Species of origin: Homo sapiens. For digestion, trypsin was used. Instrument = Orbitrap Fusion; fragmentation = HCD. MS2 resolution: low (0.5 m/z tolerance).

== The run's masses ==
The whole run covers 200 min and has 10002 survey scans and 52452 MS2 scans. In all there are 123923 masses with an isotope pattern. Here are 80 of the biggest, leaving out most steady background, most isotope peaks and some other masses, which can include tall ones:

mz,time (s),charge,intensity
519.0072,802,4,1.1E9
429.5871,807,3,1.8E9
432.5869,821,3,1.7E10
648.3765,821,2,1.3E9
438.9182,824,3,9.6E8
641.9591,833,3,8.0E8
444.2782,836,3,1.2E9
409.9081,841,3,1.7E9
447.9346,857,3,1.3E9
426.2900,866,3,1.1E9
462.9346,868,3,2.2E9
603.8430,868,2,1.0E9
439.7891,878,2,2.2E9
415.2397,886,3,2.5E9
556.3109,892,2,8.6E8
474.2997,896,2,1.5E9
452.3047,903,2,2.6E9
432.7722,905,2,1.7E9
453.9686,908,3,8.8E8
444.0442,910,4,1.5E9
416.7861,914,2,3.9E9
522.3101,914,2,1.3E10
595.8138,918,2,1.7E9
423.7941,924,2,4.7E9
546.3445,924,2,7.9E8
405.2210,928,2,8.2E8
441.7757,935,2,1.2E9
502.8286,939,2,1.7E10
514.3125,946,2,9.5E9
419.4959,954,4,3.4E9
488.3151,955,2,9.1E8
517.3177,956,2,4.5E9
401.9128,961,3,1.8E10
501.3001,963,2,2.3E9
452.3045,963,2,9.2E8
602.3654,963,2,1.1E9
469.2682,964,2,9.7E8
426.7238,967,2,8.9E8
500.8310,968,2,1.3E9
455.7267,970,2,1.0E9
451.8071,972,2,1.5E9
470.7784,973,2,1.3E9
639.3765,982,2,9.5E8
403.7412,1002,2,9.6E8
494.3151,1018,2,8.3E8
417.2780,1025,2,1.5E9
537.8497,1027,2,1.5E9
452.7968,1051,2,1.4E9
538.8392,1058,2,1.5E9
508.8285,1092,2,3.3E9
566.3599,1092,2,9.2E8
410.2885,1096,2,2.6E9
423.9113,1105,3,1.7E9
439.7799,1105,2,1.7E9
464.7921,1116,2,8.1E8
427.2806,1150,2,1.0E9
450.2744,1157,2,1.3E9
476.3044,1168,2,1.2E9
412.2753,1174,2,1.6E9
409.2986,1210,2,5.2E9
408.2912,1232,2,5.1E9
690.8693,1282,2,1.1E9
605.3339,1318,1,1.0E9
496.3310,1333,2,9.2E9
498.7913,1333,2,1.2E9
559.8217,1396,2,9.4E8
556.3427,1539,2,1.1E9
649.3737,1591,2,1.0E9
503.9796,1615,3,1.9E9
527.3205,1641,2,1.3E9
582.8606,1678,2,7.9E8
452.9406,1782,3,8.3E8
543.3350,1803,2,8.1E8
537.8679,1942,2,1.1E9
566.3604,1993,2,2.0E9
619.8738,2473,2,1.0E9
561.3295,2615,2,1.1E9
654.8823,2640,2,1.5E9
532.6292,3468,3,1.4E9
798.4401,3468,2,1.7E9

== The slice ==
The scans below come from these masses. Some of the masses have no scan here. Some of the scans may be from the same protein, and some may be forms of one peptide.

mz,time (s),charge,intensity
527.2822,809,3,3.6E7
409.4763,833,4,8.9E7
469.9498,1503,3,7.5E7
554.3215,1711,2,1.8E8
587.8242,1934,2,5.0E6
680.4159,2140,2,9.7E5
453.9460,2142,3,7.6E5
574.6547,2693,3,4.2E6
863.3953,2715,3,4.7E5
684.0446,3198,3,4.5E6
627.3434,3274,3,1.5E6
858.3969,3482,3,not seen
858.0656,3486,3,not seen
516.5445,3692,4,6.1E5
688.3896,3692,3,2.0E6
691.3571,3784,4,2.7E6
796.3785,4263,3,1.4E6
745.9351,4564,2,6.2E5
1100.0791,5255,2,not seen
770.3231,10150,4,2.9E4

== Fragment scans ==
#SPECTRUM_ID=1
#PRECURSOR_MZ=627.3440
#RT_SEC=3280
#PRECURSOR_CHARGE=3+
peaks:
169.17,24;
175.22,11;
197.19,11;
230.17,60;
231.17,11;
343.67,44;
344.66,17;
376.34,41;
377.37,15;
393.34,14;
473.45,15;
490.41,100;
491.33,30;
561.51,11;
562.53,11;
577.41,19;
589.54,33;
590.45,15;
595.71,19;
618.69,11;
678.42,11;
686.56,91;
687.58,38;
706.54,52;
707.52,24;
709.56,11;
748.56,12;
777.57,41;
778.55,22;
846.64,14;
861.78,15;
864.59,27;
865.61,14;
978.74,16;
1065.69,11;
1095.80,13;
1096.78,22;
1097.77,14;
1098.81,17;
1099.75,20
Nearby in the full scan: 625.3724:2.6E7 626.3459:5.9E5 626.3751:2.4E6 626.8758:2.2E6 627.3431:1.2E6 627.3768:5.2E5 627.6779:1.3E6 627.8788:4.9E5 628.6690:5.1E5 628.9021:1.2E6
Interpreted peaks: 376.34 = y1 | 589.54 = y3 | 686.56 = y4 | 577.41 = b3 | 706.54 = b4 | 777.57 = b5 | 864.59 = b6 | 978.74 = b7 | 1065.69 = b8 | 473.45 = y2-NH3 or b2-NH3 | 490.41 = y2 or b2 | 590.45 = y3 M+1 | 687.58 = y4 M+1 | 707.52 = b4 M+1 | 778.55 = b5 M+1 | 865.61 = b6 M+1
Best match: (+229.16)-IFSEASNSEPVNK(+229.16) - 0.99
From: Cell growth-regulating nucleolar protein (LYAR, Q9NX58)

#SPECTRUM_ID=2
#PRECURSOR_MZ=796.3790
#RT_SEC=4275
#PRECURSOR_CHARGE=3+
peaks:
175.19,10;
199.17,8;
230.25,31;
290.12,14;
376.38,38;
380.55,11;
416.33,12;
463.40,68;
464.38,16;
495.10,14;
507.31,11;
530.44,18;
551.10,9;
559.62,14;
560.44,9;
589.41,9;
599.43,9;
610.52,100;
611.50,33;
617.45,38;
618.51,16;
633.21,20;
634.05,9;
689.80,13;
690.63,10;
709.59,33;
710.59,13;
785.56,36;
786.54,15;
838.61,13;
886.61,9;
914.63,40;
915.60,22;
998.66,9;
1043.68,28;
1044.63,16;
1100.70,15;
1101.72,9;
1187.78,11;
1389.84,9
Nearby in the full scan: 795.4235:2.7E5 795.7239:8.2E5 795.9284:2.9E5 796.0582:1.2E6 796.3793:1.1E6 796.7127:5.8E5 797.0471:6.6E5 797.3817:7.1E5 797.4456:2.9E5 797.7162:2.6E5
Interpreted peaks: 376.38 = y1 | 463.40 = y2 | 610.52 = y3 | 709.59 = y4 | 838.61 = y5 | 998.66 = y6 | 416.33 = b1 | 530.44 = b2 | 617.45 = b3 | 785.56 = b5 | 914.63 = b6 | 1043.68 = b7 | 1100.70 = b8 | 551.10 = b8^2+ | 1187.78 = b9 | 1389.84 = b11 | 599.43 = b3-H2O | 589.41 = a3 | 464.38 = y2 M+1 | 611.50 = y3 M+1 | 618.51 = b3 M+1 | 710.59 = y4 M+1 | 786.54 = b5 M+1 | 915.60 = b6 M+1 | 1044.63 = b7 M+1 | 1101.72 = b8 M+1
Best match: (+229.16)-WNSPAEEGSSDC(+57.02)EVFSK(+229.16) - 0.99
From: Heat shock 70 kDa protein 4 (HSPA4, P34932)

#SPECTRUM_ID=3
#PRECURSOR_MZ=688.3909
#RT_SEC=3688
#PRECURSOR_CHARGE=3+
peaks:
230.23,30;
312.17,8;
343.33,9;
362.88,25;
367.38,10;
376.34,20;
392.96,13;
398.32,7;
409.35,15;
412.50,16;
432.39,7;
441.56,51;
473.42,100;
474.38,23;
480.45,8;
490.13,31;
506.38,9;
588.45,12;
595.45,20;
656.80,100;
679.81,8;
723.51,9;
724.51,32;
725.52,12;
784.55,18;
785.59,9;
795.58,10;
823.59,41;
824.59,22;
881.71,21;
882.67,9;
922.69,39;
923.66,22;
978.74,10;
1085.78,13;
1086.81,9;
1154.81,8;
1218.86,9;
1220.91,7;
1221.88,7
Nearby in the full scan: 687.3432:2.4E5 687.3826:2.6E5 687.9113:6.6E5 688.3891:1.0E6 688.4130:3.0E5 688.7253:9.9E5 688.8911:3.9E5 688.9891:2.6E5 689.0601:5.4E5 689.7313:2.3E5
Interpreted peaks: 376.34 = y1 | 473.42 = y2 | 588.45 = y3 | 784.55 = y5 | 392.96 = y5^2+ | 881.71 = y6 | 441.56 = y6^2+ | 978.74 = y7 | 490.13 = y7^2+ | 367.38 = b1 | 480.45 = b2 | 595.45 = b3 | 724.51 = b4 | 362.88 = b4^2+ | 823.59 = b5 | 412.50 = b5^2+ | 922.69 = b6 | 1085.78 = b7 | 432.39 = y6-H2O^2+ | 795.58 = a5 | 1154.81 = a8 | 474.38 = y2 M+1 | 725.52 = b4 M+1 | 785.59 = y5 M+1 | 824.59 = b5 M+1 | 882.67 = y6 M+1 | 923.66 = b6 M+1 | 1086.81 = b7 M+1
Best match: (+229.16)-HIDEVVYPPPVDPK(+229.16) - 0.99
From: Fatty acyl-CoA reductase 1 (FAR1, Q8WVX9)

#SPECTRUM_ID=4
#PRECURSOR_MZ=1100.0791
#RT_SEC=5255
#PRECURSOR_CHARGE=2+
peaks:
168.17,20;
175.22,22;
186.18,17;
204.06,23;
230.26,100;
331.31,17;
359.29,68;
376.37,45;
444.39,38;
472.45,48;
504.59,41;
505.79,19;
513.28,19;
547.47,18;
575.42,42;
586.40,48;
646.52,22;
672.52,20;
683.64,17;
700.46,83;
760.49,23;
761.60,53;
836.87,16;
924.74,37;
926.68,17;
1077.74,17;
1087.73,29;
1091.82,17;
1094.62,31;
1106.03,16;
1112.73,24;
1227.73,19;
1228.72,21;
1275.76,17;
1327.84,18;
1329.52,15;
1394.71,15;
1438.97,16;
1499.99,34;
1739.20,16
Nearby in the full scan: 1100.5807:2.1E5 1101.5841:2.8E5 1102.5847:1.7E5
Interpreted peaks: 376.37 = y1 | 504.59 = y2 | 575.42 = y3 | 761.60 = y4 | 924.74 = y5 | 1087.73 = y6 | 1499.99 = y10 | 359.29 = b1 | 472.45 = b2 | 586.40 = b3 | 700.46 = b4 | 926.68 = b6 | 1112.73 = b8 | 1275.76 = b9 | 1438.97 = b10 | 683.64 = b4-NH3 | 1094.62 = b8-H2O | 331.31 = a1 | 444.39 = a2 | 672.52 = a4
Best match: (+229.16)-EINNPESVYYWAQK(+229.16) - 0.99
From: Deoxyhypusine synthase (DHPS, P49366)

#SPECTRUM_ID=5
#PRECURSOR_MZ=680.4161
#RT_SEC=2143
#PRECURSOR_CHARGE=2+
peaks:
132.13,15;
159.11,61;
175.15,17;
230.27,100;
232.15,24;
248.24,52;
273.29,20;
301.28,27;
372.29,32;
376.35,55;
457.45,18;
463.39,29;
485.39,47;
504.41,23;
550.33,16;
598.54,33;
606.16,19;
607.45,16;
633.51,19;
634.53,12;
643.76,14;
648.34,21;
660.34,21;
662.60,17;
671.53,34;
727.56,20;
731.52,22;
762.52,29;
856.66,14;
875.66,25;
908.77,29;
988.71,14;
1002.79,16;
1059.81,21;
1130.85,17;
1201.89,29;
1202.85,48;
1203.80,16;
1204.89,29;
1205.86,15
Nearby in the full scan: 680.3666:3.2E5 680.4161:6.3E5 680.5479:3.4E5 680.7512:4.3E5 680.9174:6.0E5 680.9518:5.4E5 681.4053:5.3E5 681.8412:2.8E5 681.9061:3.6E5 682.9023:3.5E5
Interpreted peaks: 376.35 = y1 | 504.41 = y2 | 633.51 = y3 | 762.52 = y4 | 875.66 = y5 | 988.71 = y6 | 1059.81 = y7 | 301.28 = b1 | 372.29 = b2 | 485.39 = b3 | 598.54 = b4 | 727.56 = b5 | 856.66 = b6 | 273.29 = a1 | 457.45 = a3 | 671.53 = parent-H2O^2+
Best match: (+229.16)-AAIIEEQK(+229.16) - 0.99
From: Coiled-coil domain-containing protein 91 (CCDC91, Q7Z6B0)

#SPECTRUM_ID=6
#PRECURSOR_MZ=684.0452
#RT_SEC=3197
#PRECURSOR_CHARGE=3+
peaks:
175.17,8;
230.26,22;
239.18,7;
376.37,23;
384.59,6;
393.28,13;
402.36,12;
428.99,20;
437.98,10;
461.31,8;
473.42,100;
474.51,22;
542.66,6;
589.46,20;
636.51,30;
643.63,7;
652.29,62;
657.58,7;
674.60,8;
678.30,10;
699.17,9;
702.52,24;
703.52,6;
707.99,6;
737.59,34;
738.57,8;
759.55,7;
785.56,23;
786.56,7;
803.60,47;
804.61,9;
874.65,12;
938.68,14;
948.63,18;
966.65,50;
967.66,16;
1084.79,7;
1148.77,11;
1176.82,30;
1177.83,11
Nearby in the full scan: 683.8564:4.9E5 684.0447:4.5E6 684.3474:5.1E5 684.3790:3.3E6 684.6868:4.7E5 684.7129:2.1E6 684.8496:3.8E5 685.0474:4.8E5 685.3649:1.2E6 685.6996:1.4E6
Interpreted peaks: 376.37 = y1 | 473.42 = y2 | 636.51 = y3 | 737.59 = y4 | 874.65 = y5 | 437.98 = y5^2+ | 1084.79 = y7 | 461.31 = b2 | 589.46 = b3 | 702.52 = b4 | 803.60 = b5 | 402.36 = b5^2+ | 966.65 = b6 | 1176.82 = b8 | 657.58 = b9^2+ | 707.99 = b10^2+ | 785.56 = b5-H2O | 948.63 = b6-H2O | 699.17 = b10-H2O^2+ | 674.60 = a4 | 938.68 = a6 | 1148.77 = a8 | 678.30 = parent-H2O^3+ | 474.51 = y2 M+1 | 703.52 = b4 M+1 | 738.57 = y4 M+1 | 804.61 = b5 M+1 | 967.66 = b6 M+1 | 1177.83 = b8 M+1
Best match: (+229.16)-AC(+57.02)QLTYPLHTYPK(+229.16) - 0.99
From: Transmembrane protein 59 (TMEM59, Q9BXS4)

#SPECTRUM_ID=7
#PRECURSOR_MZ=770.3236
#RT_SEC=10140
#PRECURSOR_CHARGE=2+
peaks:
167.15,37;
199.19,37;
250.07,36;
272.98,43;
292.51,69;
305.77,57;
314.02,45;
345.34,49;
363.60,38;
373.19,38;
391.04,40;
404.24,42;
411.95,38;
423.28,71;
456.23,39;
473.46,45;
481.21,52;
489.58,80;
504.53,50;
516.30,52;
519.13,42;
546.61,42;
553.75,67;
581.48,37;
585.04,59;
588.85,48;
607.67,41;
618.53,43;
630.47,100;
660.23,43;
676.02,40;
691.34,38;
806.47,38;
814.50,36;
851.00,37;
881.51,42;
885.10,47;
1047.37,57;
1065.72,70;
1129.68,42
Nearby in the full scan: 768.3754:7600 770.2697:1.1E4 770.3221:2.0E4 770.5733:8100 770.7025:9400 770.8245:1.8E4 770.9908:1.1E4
Interpreted peaks: nothing assigned
Best match: unknown

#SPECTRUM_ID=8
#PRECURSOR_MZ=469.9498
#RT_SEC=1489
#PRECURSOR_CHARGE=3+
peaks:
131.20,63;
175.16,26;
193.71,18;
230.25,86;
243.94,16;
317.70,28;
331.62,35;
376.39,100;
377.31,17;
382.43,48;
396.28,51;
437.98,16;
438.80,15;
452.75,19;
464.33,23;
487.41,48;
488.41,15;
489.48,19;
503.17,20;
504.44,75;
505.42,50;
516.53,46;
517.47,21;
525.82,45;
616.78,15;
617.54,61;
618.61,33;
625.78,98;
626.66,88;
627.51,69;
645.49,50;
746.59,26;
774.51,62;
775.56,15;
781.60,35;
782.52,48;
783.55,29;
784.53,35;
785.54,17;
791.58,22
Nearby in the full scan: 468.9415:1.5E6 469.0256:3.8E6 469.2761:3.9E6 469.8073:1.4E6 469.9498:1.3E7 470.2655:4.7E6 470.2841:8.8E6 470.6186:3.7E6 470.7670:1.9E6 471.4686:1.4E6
Interpreted peaks: 376.39 = y1 | 504.44 = y2 | 617.54 = y3 | 746.59 = y4 | 193.71 = b1^2+ | 791.58 = b4 | 396.28 = b4^2+ | 452.75 = b5^2+ | 464.33 = parent-H2O^3+ | 377.31 = y1 M+1 | 618.61 = y3 M+1
Best match: (+229.16)-RFEELQK(+229.16) - 0.90; else (+229.16)-QEFLREK(+229.16) - 0.05

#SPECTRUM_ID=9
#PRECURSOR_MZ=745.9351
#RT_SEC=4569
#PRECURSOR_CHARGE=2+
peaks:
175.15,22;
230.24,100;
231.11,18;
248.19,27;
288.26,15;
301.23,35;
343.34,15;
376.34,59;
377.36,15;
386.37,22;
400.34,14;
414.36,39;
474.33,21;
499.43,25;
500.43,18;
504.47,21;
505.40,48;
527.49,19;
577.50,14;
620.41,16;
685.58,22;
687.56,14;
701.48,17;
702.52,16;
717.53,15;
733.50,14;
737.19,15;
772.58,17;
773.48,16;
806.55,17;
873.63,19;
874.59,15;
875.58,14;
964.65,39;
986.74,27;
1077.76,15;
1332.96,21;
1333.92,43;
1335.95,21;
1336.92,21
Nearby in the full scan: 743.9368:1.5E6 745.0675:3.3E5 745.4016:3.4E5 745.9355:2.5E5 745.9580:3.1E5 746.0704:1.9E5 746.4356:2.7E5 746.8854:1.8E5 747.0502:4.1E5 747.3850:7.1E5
Interpreted peaks: 376.34 = y1 | 505.40 = y2 | 620.41 = y3 | 806.55 = y4 | 964.65 = y6 | 1077.76 = y7 | 301.23 = b1 | 414.36 = b2 | 527.49 = b3 | 685.58 = b5 | 986.74 = b7 | 386.37 = a2 | 499.43 = a3 | 737.19 = parent-H2O^2+ | 377.36 = y1 M+1
Best match: (+229.16)-ALLGTWDEK(+229.16) - 0.99
From: Oxysterol-binding protein 1 (OSBP, P22059)

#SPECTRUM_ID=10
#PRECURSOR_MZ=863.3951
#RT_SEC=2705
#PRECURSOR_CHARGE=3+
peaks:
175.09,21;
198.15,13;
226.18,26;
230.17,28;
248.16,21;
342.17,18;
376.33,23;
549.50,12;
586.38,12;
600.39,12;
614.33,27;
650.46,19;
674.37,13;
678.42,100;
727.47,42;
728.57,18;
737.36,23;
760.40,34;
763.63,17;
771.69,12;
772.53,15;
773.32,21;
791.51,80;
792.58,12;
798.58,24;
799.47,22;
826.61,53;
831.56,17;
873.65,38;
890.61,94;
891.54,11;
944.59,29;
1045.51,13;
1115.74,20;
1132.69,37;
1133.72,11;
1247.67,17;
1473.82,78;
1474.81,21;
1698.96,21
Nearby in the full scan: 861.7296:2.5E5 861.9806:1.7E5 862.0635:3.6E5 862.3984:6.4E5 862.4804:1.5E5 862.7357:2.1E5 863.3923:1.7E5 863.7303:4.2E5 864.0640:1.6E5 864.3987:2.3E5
Interpreted peaks: 600.39 = y4 | 760.40 = y5 | 873.65 = y6 | 944.59 = y7 | 1045.51 = y8 | 1132.69 = y9 | 1247.67 = y10 | 1473.82 = y12 | 737.36 = y12^2+ | 1698.96 = y14 | 549.50 = b3 | 678.42 = b4 | 791.51 = b5 | 890.61 = b6 | 1115.74 = b8 | 772.53 = b12^2+ | 650.46 = a4 | 763.63 = b12-H2O^2+ or a5 | 792.58 = b5 M+1 | 891.54 = b6 M+1 | 1133.72 = y9 M+1 | 1474.81 = y12 M+1
Best match: (+229.16)-DGM(+15.99)ELVPQPEDSTAIC(+57.02)QC(+57.02)HR - 0.99
From: Protein O-glucosyltransferase 3 (POGLUT3, Q7Z4H8)

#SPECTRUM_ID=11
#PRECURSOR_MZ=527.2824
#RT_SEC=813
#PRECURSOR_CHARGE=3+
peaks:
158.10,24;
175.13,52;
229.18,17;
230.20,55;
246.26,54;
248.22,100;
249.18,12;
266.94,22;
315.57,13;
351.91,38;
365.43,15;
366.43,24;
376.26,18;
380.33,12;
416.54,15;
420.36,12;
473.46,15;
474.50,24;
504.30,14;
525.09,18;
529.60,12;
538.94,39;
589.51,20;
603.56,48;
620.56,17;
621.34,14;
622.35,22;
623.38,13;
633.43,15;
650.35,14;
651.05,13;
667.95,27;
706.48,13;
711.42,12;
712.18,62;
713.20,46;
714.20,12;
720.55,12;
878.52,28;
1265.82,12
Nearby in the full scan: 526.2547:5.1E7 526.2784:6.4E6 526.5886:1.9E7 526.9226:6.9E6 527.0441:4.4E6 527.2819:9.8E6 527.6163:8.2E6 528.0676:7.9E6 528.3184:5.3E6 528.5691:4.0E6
Interpreted peaks: 175.13 = y1 | 246.26 = y2 | 504.30 = y4 | 633.43 = y5 | 720.55 = y6 | 878.52 = y8 | 474.50 = b5^2+ | 538.94 = b6^2+ | 603.56 = b7^2+ | 667.95 = b8^2+ | 158.10 = y1-NH3 | 229.18 = y2-NH3 | 351.91 = b2^2+ or y6-H2O^2+
Best match: (+229.16)-K(+229.16)DSASEEEAR - 0.99
From: Cell growth-regulating nucleolar protein (LYAR, Q9NX58)

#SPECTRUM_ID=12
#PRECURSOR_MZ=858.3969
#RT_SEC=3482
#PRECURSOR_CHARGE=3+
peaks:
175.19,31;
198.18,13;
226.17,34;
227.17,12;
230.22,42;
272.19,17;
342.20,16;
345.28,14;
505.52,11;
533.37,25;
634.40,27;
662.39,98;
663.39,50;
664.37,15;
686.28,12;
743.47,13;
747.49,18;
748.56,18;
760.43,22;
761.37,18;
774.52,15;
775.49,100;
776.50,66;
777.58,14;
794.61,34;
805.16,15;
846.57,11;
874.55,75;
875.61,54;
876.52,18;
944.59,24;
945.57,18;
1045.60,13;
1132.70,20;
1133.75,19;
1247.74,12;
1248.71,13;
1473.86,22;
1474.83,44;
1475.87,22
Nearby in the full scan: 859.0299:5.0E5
Interpreted peaks: 175.19 = y1 | 760.43 = y5 | 944.59 = y7 | 1045.60 = y8 | 1132.70 = y9 | 1247.74 = y10 | 1473.86 = y12 | 345.28 = b1 | 533.37 = b3 | 662.39 = b4 | 775.49 = b5 | 874.55 = b6 | 634.40 = a4 | 747.49 = a5 | 846.57 = a6 | 743.47 = y19^3+ or y5-NH3 | 875.61 = b6 M+1 | 945.57 = y7 M+1
Best match: (+229.16)-DGMELVPQPEDSTAIC(+57.02)QC(+57.02)HR with an M+1 precursor - 0.90
From: Protein O-glucosyltransferase 3 (POGLUT3, Q7Z4H8)

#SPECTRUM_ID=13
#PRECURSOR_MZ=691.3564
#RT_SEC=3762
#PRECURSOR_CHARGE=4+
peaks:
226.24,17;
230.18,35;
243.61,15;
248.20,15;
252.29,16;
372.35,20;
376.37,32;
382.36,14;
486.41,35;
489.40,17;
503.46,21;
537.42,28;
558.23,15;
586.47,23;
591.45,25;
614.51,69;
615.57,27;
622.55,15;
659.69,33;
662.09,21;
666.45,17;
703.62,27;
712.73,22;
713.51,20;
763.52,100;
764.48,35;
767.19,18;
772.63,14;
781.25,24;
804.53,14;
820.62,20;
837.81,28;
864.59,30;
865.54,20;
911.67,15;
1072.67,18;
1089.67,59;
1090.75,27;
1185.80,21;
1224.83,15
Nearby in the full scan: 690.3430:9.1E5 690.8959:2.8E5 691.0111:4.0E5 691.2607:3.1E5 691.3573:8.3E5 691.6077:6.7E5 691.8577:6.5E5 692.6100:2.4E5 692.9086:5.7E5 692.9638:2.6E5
Interpreted peaks: 537.42 = y4 | 666.45 = y5 | 763.52 = y6 | 382.36 = y6^2+ | 864.59 = y7 | 1089.67 = y9 | 372.35 = b2 | 486.41 = b3 | 614.51 = b4 | 1072.67 = b8 | 1185.80 = b9 | 712.73 = b11^2+ | 781.25 = b12^2+ | 837.81 = b13^2+ | 591.45 = b14^3+ | 703.62 = b11-H2O^2+ | 586.47 = a4 | 615.57 = b4 M+1 | 764.48 = y6 M+1 | 865.54 = y7 M+1 | 1090.75 = y9 M+1
Best match: (+229.16)-AANQVEETLHTHLPQTPETNFR - 0.99
From: Zinc finger MYM-type protein 4 (ZMYM4, Q5VZL5)

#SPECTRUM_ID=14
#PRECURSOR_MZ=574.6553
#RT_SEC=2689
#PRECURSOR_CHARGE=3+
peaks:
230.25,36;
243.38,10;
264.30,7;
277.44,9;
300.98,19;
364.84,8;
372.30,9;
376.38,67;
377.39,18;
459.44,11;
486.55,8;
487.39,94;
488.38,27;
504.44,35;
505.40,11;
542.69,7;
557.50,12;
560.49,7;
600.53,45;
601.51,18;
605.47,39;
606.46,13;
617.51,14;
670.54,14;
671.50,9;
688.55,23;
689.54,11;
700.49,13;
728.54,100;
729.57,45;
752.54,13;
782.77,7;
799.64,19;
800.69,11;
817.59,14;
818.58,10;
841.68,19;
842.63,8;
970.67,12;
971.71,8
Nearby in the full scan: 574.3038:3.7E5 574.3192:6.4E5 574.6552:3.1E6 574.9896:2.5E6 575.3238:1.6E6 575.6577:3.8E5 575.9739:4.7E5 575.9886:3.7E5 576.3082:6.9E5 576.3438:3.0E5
Interpreted peaks: 376.38 = y1 | 504.44 = y2 | 605.47 = y3 | 752.54 = y4 | 372.30 = b2 | 487.39 = b3 | 600.53 = b4 | 300.98 = b4^2+ | 728.54 = b5 | 364.84 = b5^2+ | 841.68 = b6 | 970.67 = b7 | 459.44 = a3 | 377.39 = y1 M+1 | 488.38 = b3 M+1 | 505.40 = y2 M+1 | 601.51 = b4 M+1 | 606.46 = y3 M+1 | 729.57 = b5 M+1 | 842.63 = b6 M+1 | 971.71 = b7 M+1
Best match: (+229.16)-AADLQLEM(+15.99)TQK(+229.16) - 0.99
From: Branched-chain-amino-acid aminotransferase, mitochondrial (BCAT2, O15382)

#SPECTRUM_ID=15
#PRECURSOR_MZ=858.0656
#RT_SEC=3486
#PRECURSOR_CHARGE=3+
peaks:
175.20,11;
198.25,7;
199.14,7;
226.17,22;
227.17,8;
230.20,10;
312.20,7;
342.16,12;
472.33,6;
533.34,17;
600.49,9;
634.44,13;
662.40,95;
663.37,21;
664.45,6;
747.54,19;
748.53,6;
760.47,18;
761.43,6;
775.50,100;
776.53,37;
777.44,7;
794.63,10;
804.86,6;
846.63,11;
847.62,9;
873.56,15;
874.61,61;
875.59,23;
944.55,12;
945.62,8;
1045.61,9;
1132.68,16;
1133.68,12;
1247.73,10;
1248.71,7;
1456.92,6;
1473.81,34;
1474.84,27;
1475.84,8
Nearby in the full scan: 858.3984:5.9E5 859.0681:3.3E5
Against scan 10, the neutral mass is about 15.99 Da lighter. Recurring here: that scan's y4, y5, y6, y7, y8, y9, y10 and y12. Shifted by that mass: scan 10's b3 to 533.34, b4 to 662.40, b5 to 775.50, b6 to 874.61.
Interpreted peaks: 175.20 = y1 | 312.20 = y2 | 472.33 = y3 | 600.49 = y4 | 760.47 = y5 | 873.56 = y6 | 944.55 = y7 | 1045.61 = y8 | 1132.68 = y9 | 1247.73 = y10 | 1473.81 = y12 | 533.34 = b3 | 662.40 = b4 | 775.50 = b5 | 874.61 = b6 | 634.44 = a4 | 747.54 = a5 | 846.63 = a6 | 663.37 = b4 M+1 | 761.43 = y5 M+1 | 776.53 = b5 M+1 | 875.59 = b6 M+1 | 945.62 = y7 M+1 | 1133.68 = y9 M+1 | 1248.71 = y10 M+1 | 1474.84 = y12 M+1
Best match: (+229.16)-DGMELVPQPEDSTAIC(+57.02)QC(+57.02)HR - 0.99
From: Protein O-glucosyltransferase 3 (POGLUT3, Q7Z4H8)

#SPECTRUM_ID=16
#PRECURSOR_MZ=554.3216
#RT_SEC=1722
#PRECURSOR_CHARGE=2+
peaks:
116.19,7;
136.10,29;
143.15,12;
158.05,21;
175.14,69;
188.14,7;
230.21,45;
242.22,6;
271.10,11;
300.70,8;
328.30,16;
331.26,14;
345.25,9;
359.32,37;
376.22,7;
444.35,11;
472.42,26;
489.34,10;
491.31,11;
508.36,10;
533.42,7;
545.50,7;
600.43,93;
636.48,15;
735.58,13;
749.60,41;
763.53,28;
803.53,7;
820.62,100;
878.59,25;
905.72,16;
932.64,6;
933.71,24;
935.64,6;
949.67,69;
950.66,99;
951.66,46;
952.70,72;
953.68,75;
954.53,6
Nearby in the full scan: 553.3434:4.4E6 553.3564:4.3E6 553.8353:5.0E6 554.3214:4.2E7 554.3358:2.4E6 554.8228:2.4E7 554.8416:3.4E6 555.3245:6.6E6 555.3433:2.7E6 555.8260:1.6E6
Interpreted peaks: 175.14 = y1 | 345.25 = y3 | 508.36 = y4 | 636.48 = y5 | 749.60 = y6 | 359.32 = b1 | 472.42 = b2 | 600.43 = b3 | 763.53 = b4 | 820.62 = b5 | 933.71 = b6 | 328.30 = y3-NH3 | 491.31 = y4-NH3 | 803.53 = b5-NH3 | 331.26 = a1 | 444.35 = a2 | 735.58 = a4 | 545.50 = parent-H2O^2+ | 136.10 = imm Y
Best match: (+229.16)-EIQYGIR - 0.99
From: Branched-chain-amino-acid aminotransferase, mitochondrial (BCAT2, O15382)

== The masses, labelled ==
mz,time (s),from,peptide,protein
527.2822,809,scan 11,(+229.16)-K(+229.16)DSASEEEAR,LYAR
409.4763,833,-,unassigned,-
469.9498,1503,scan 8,(+229.16)-RFEELQK(+229.16),-
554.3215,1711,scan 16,(+229.16)-EIQYGIR,BCAT2
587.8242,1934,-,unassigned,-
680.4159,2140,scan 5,(+229.16)-AAIIEEQK(+229.16),CCDC91
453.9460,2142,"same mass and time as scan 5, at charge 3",(+229.16)-AAIIEEQK(+229.16),CCDC91
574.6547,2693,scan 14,(+229.16)-AADLQLEM(+15.99)TQK(+229.16),BCAT2
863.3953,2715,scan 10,(+229.16)-DGM(+15.99)ELVPQPEDSTAIC(+57.02)QC(+57.02)HR,POGLUT3
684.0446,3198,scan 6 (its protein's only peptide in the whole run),(+229.16)-AC(+57.02)QLTYPLHTYPK(+229.16),TMEM59 (rests on one peptide)
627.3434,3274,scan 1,(+229.16)-IFSEASNSEPVNK(+229.16),LYAR
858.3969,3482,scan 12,(+229.16)-DGMELVPQPEDSTAIC(+57.02)QC(+57.02)HR with an M+1 precursor,POGLUT3
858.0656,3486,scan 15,(+229.16)-DGMELVPQPEDSTAIC(+57.02)QC(+57.02)HR,POGLUT3
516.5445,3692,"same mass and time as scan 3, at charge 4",(+229.16)-HIDEVVYPPPVDPK(+229.16),FAR1
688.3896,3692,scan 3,(+229.16)-HIDEVVYPPPVDPK(+229.16),FAR1
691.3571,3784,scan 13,(+229.16)-AANQVEETLHTHLPQTPETNFR,ZMYM4
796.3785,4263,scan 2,(+229.16)-WNSPAEEGSSDC(+57.02)EVFSK(+229.16),HSPA4
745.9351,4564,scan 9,(+229.16)-ALLGTWDEK(+229.16),OSBP
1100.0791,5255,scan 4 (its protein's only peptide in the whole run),(+229.16)-EINNPESVYYWAQK(+229.16),DHPS (rests on one peptide)
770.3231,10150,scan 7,unassigned,-

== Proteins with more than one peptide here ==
- Scans 1 and 11: 2 peptides of Cell growth-regulating nucleolar protein (LYAR, Q9NX58). These scans cover residues 136-148 and 256-265 of its 379 residues.
- Scans 14 and 16: 2 peptides of Branched-chain-amino-acid aminotransferase, mitochondrial (BCAT2, O15382). These scans cover residues 34-44 and 378-384 of its 392 residues.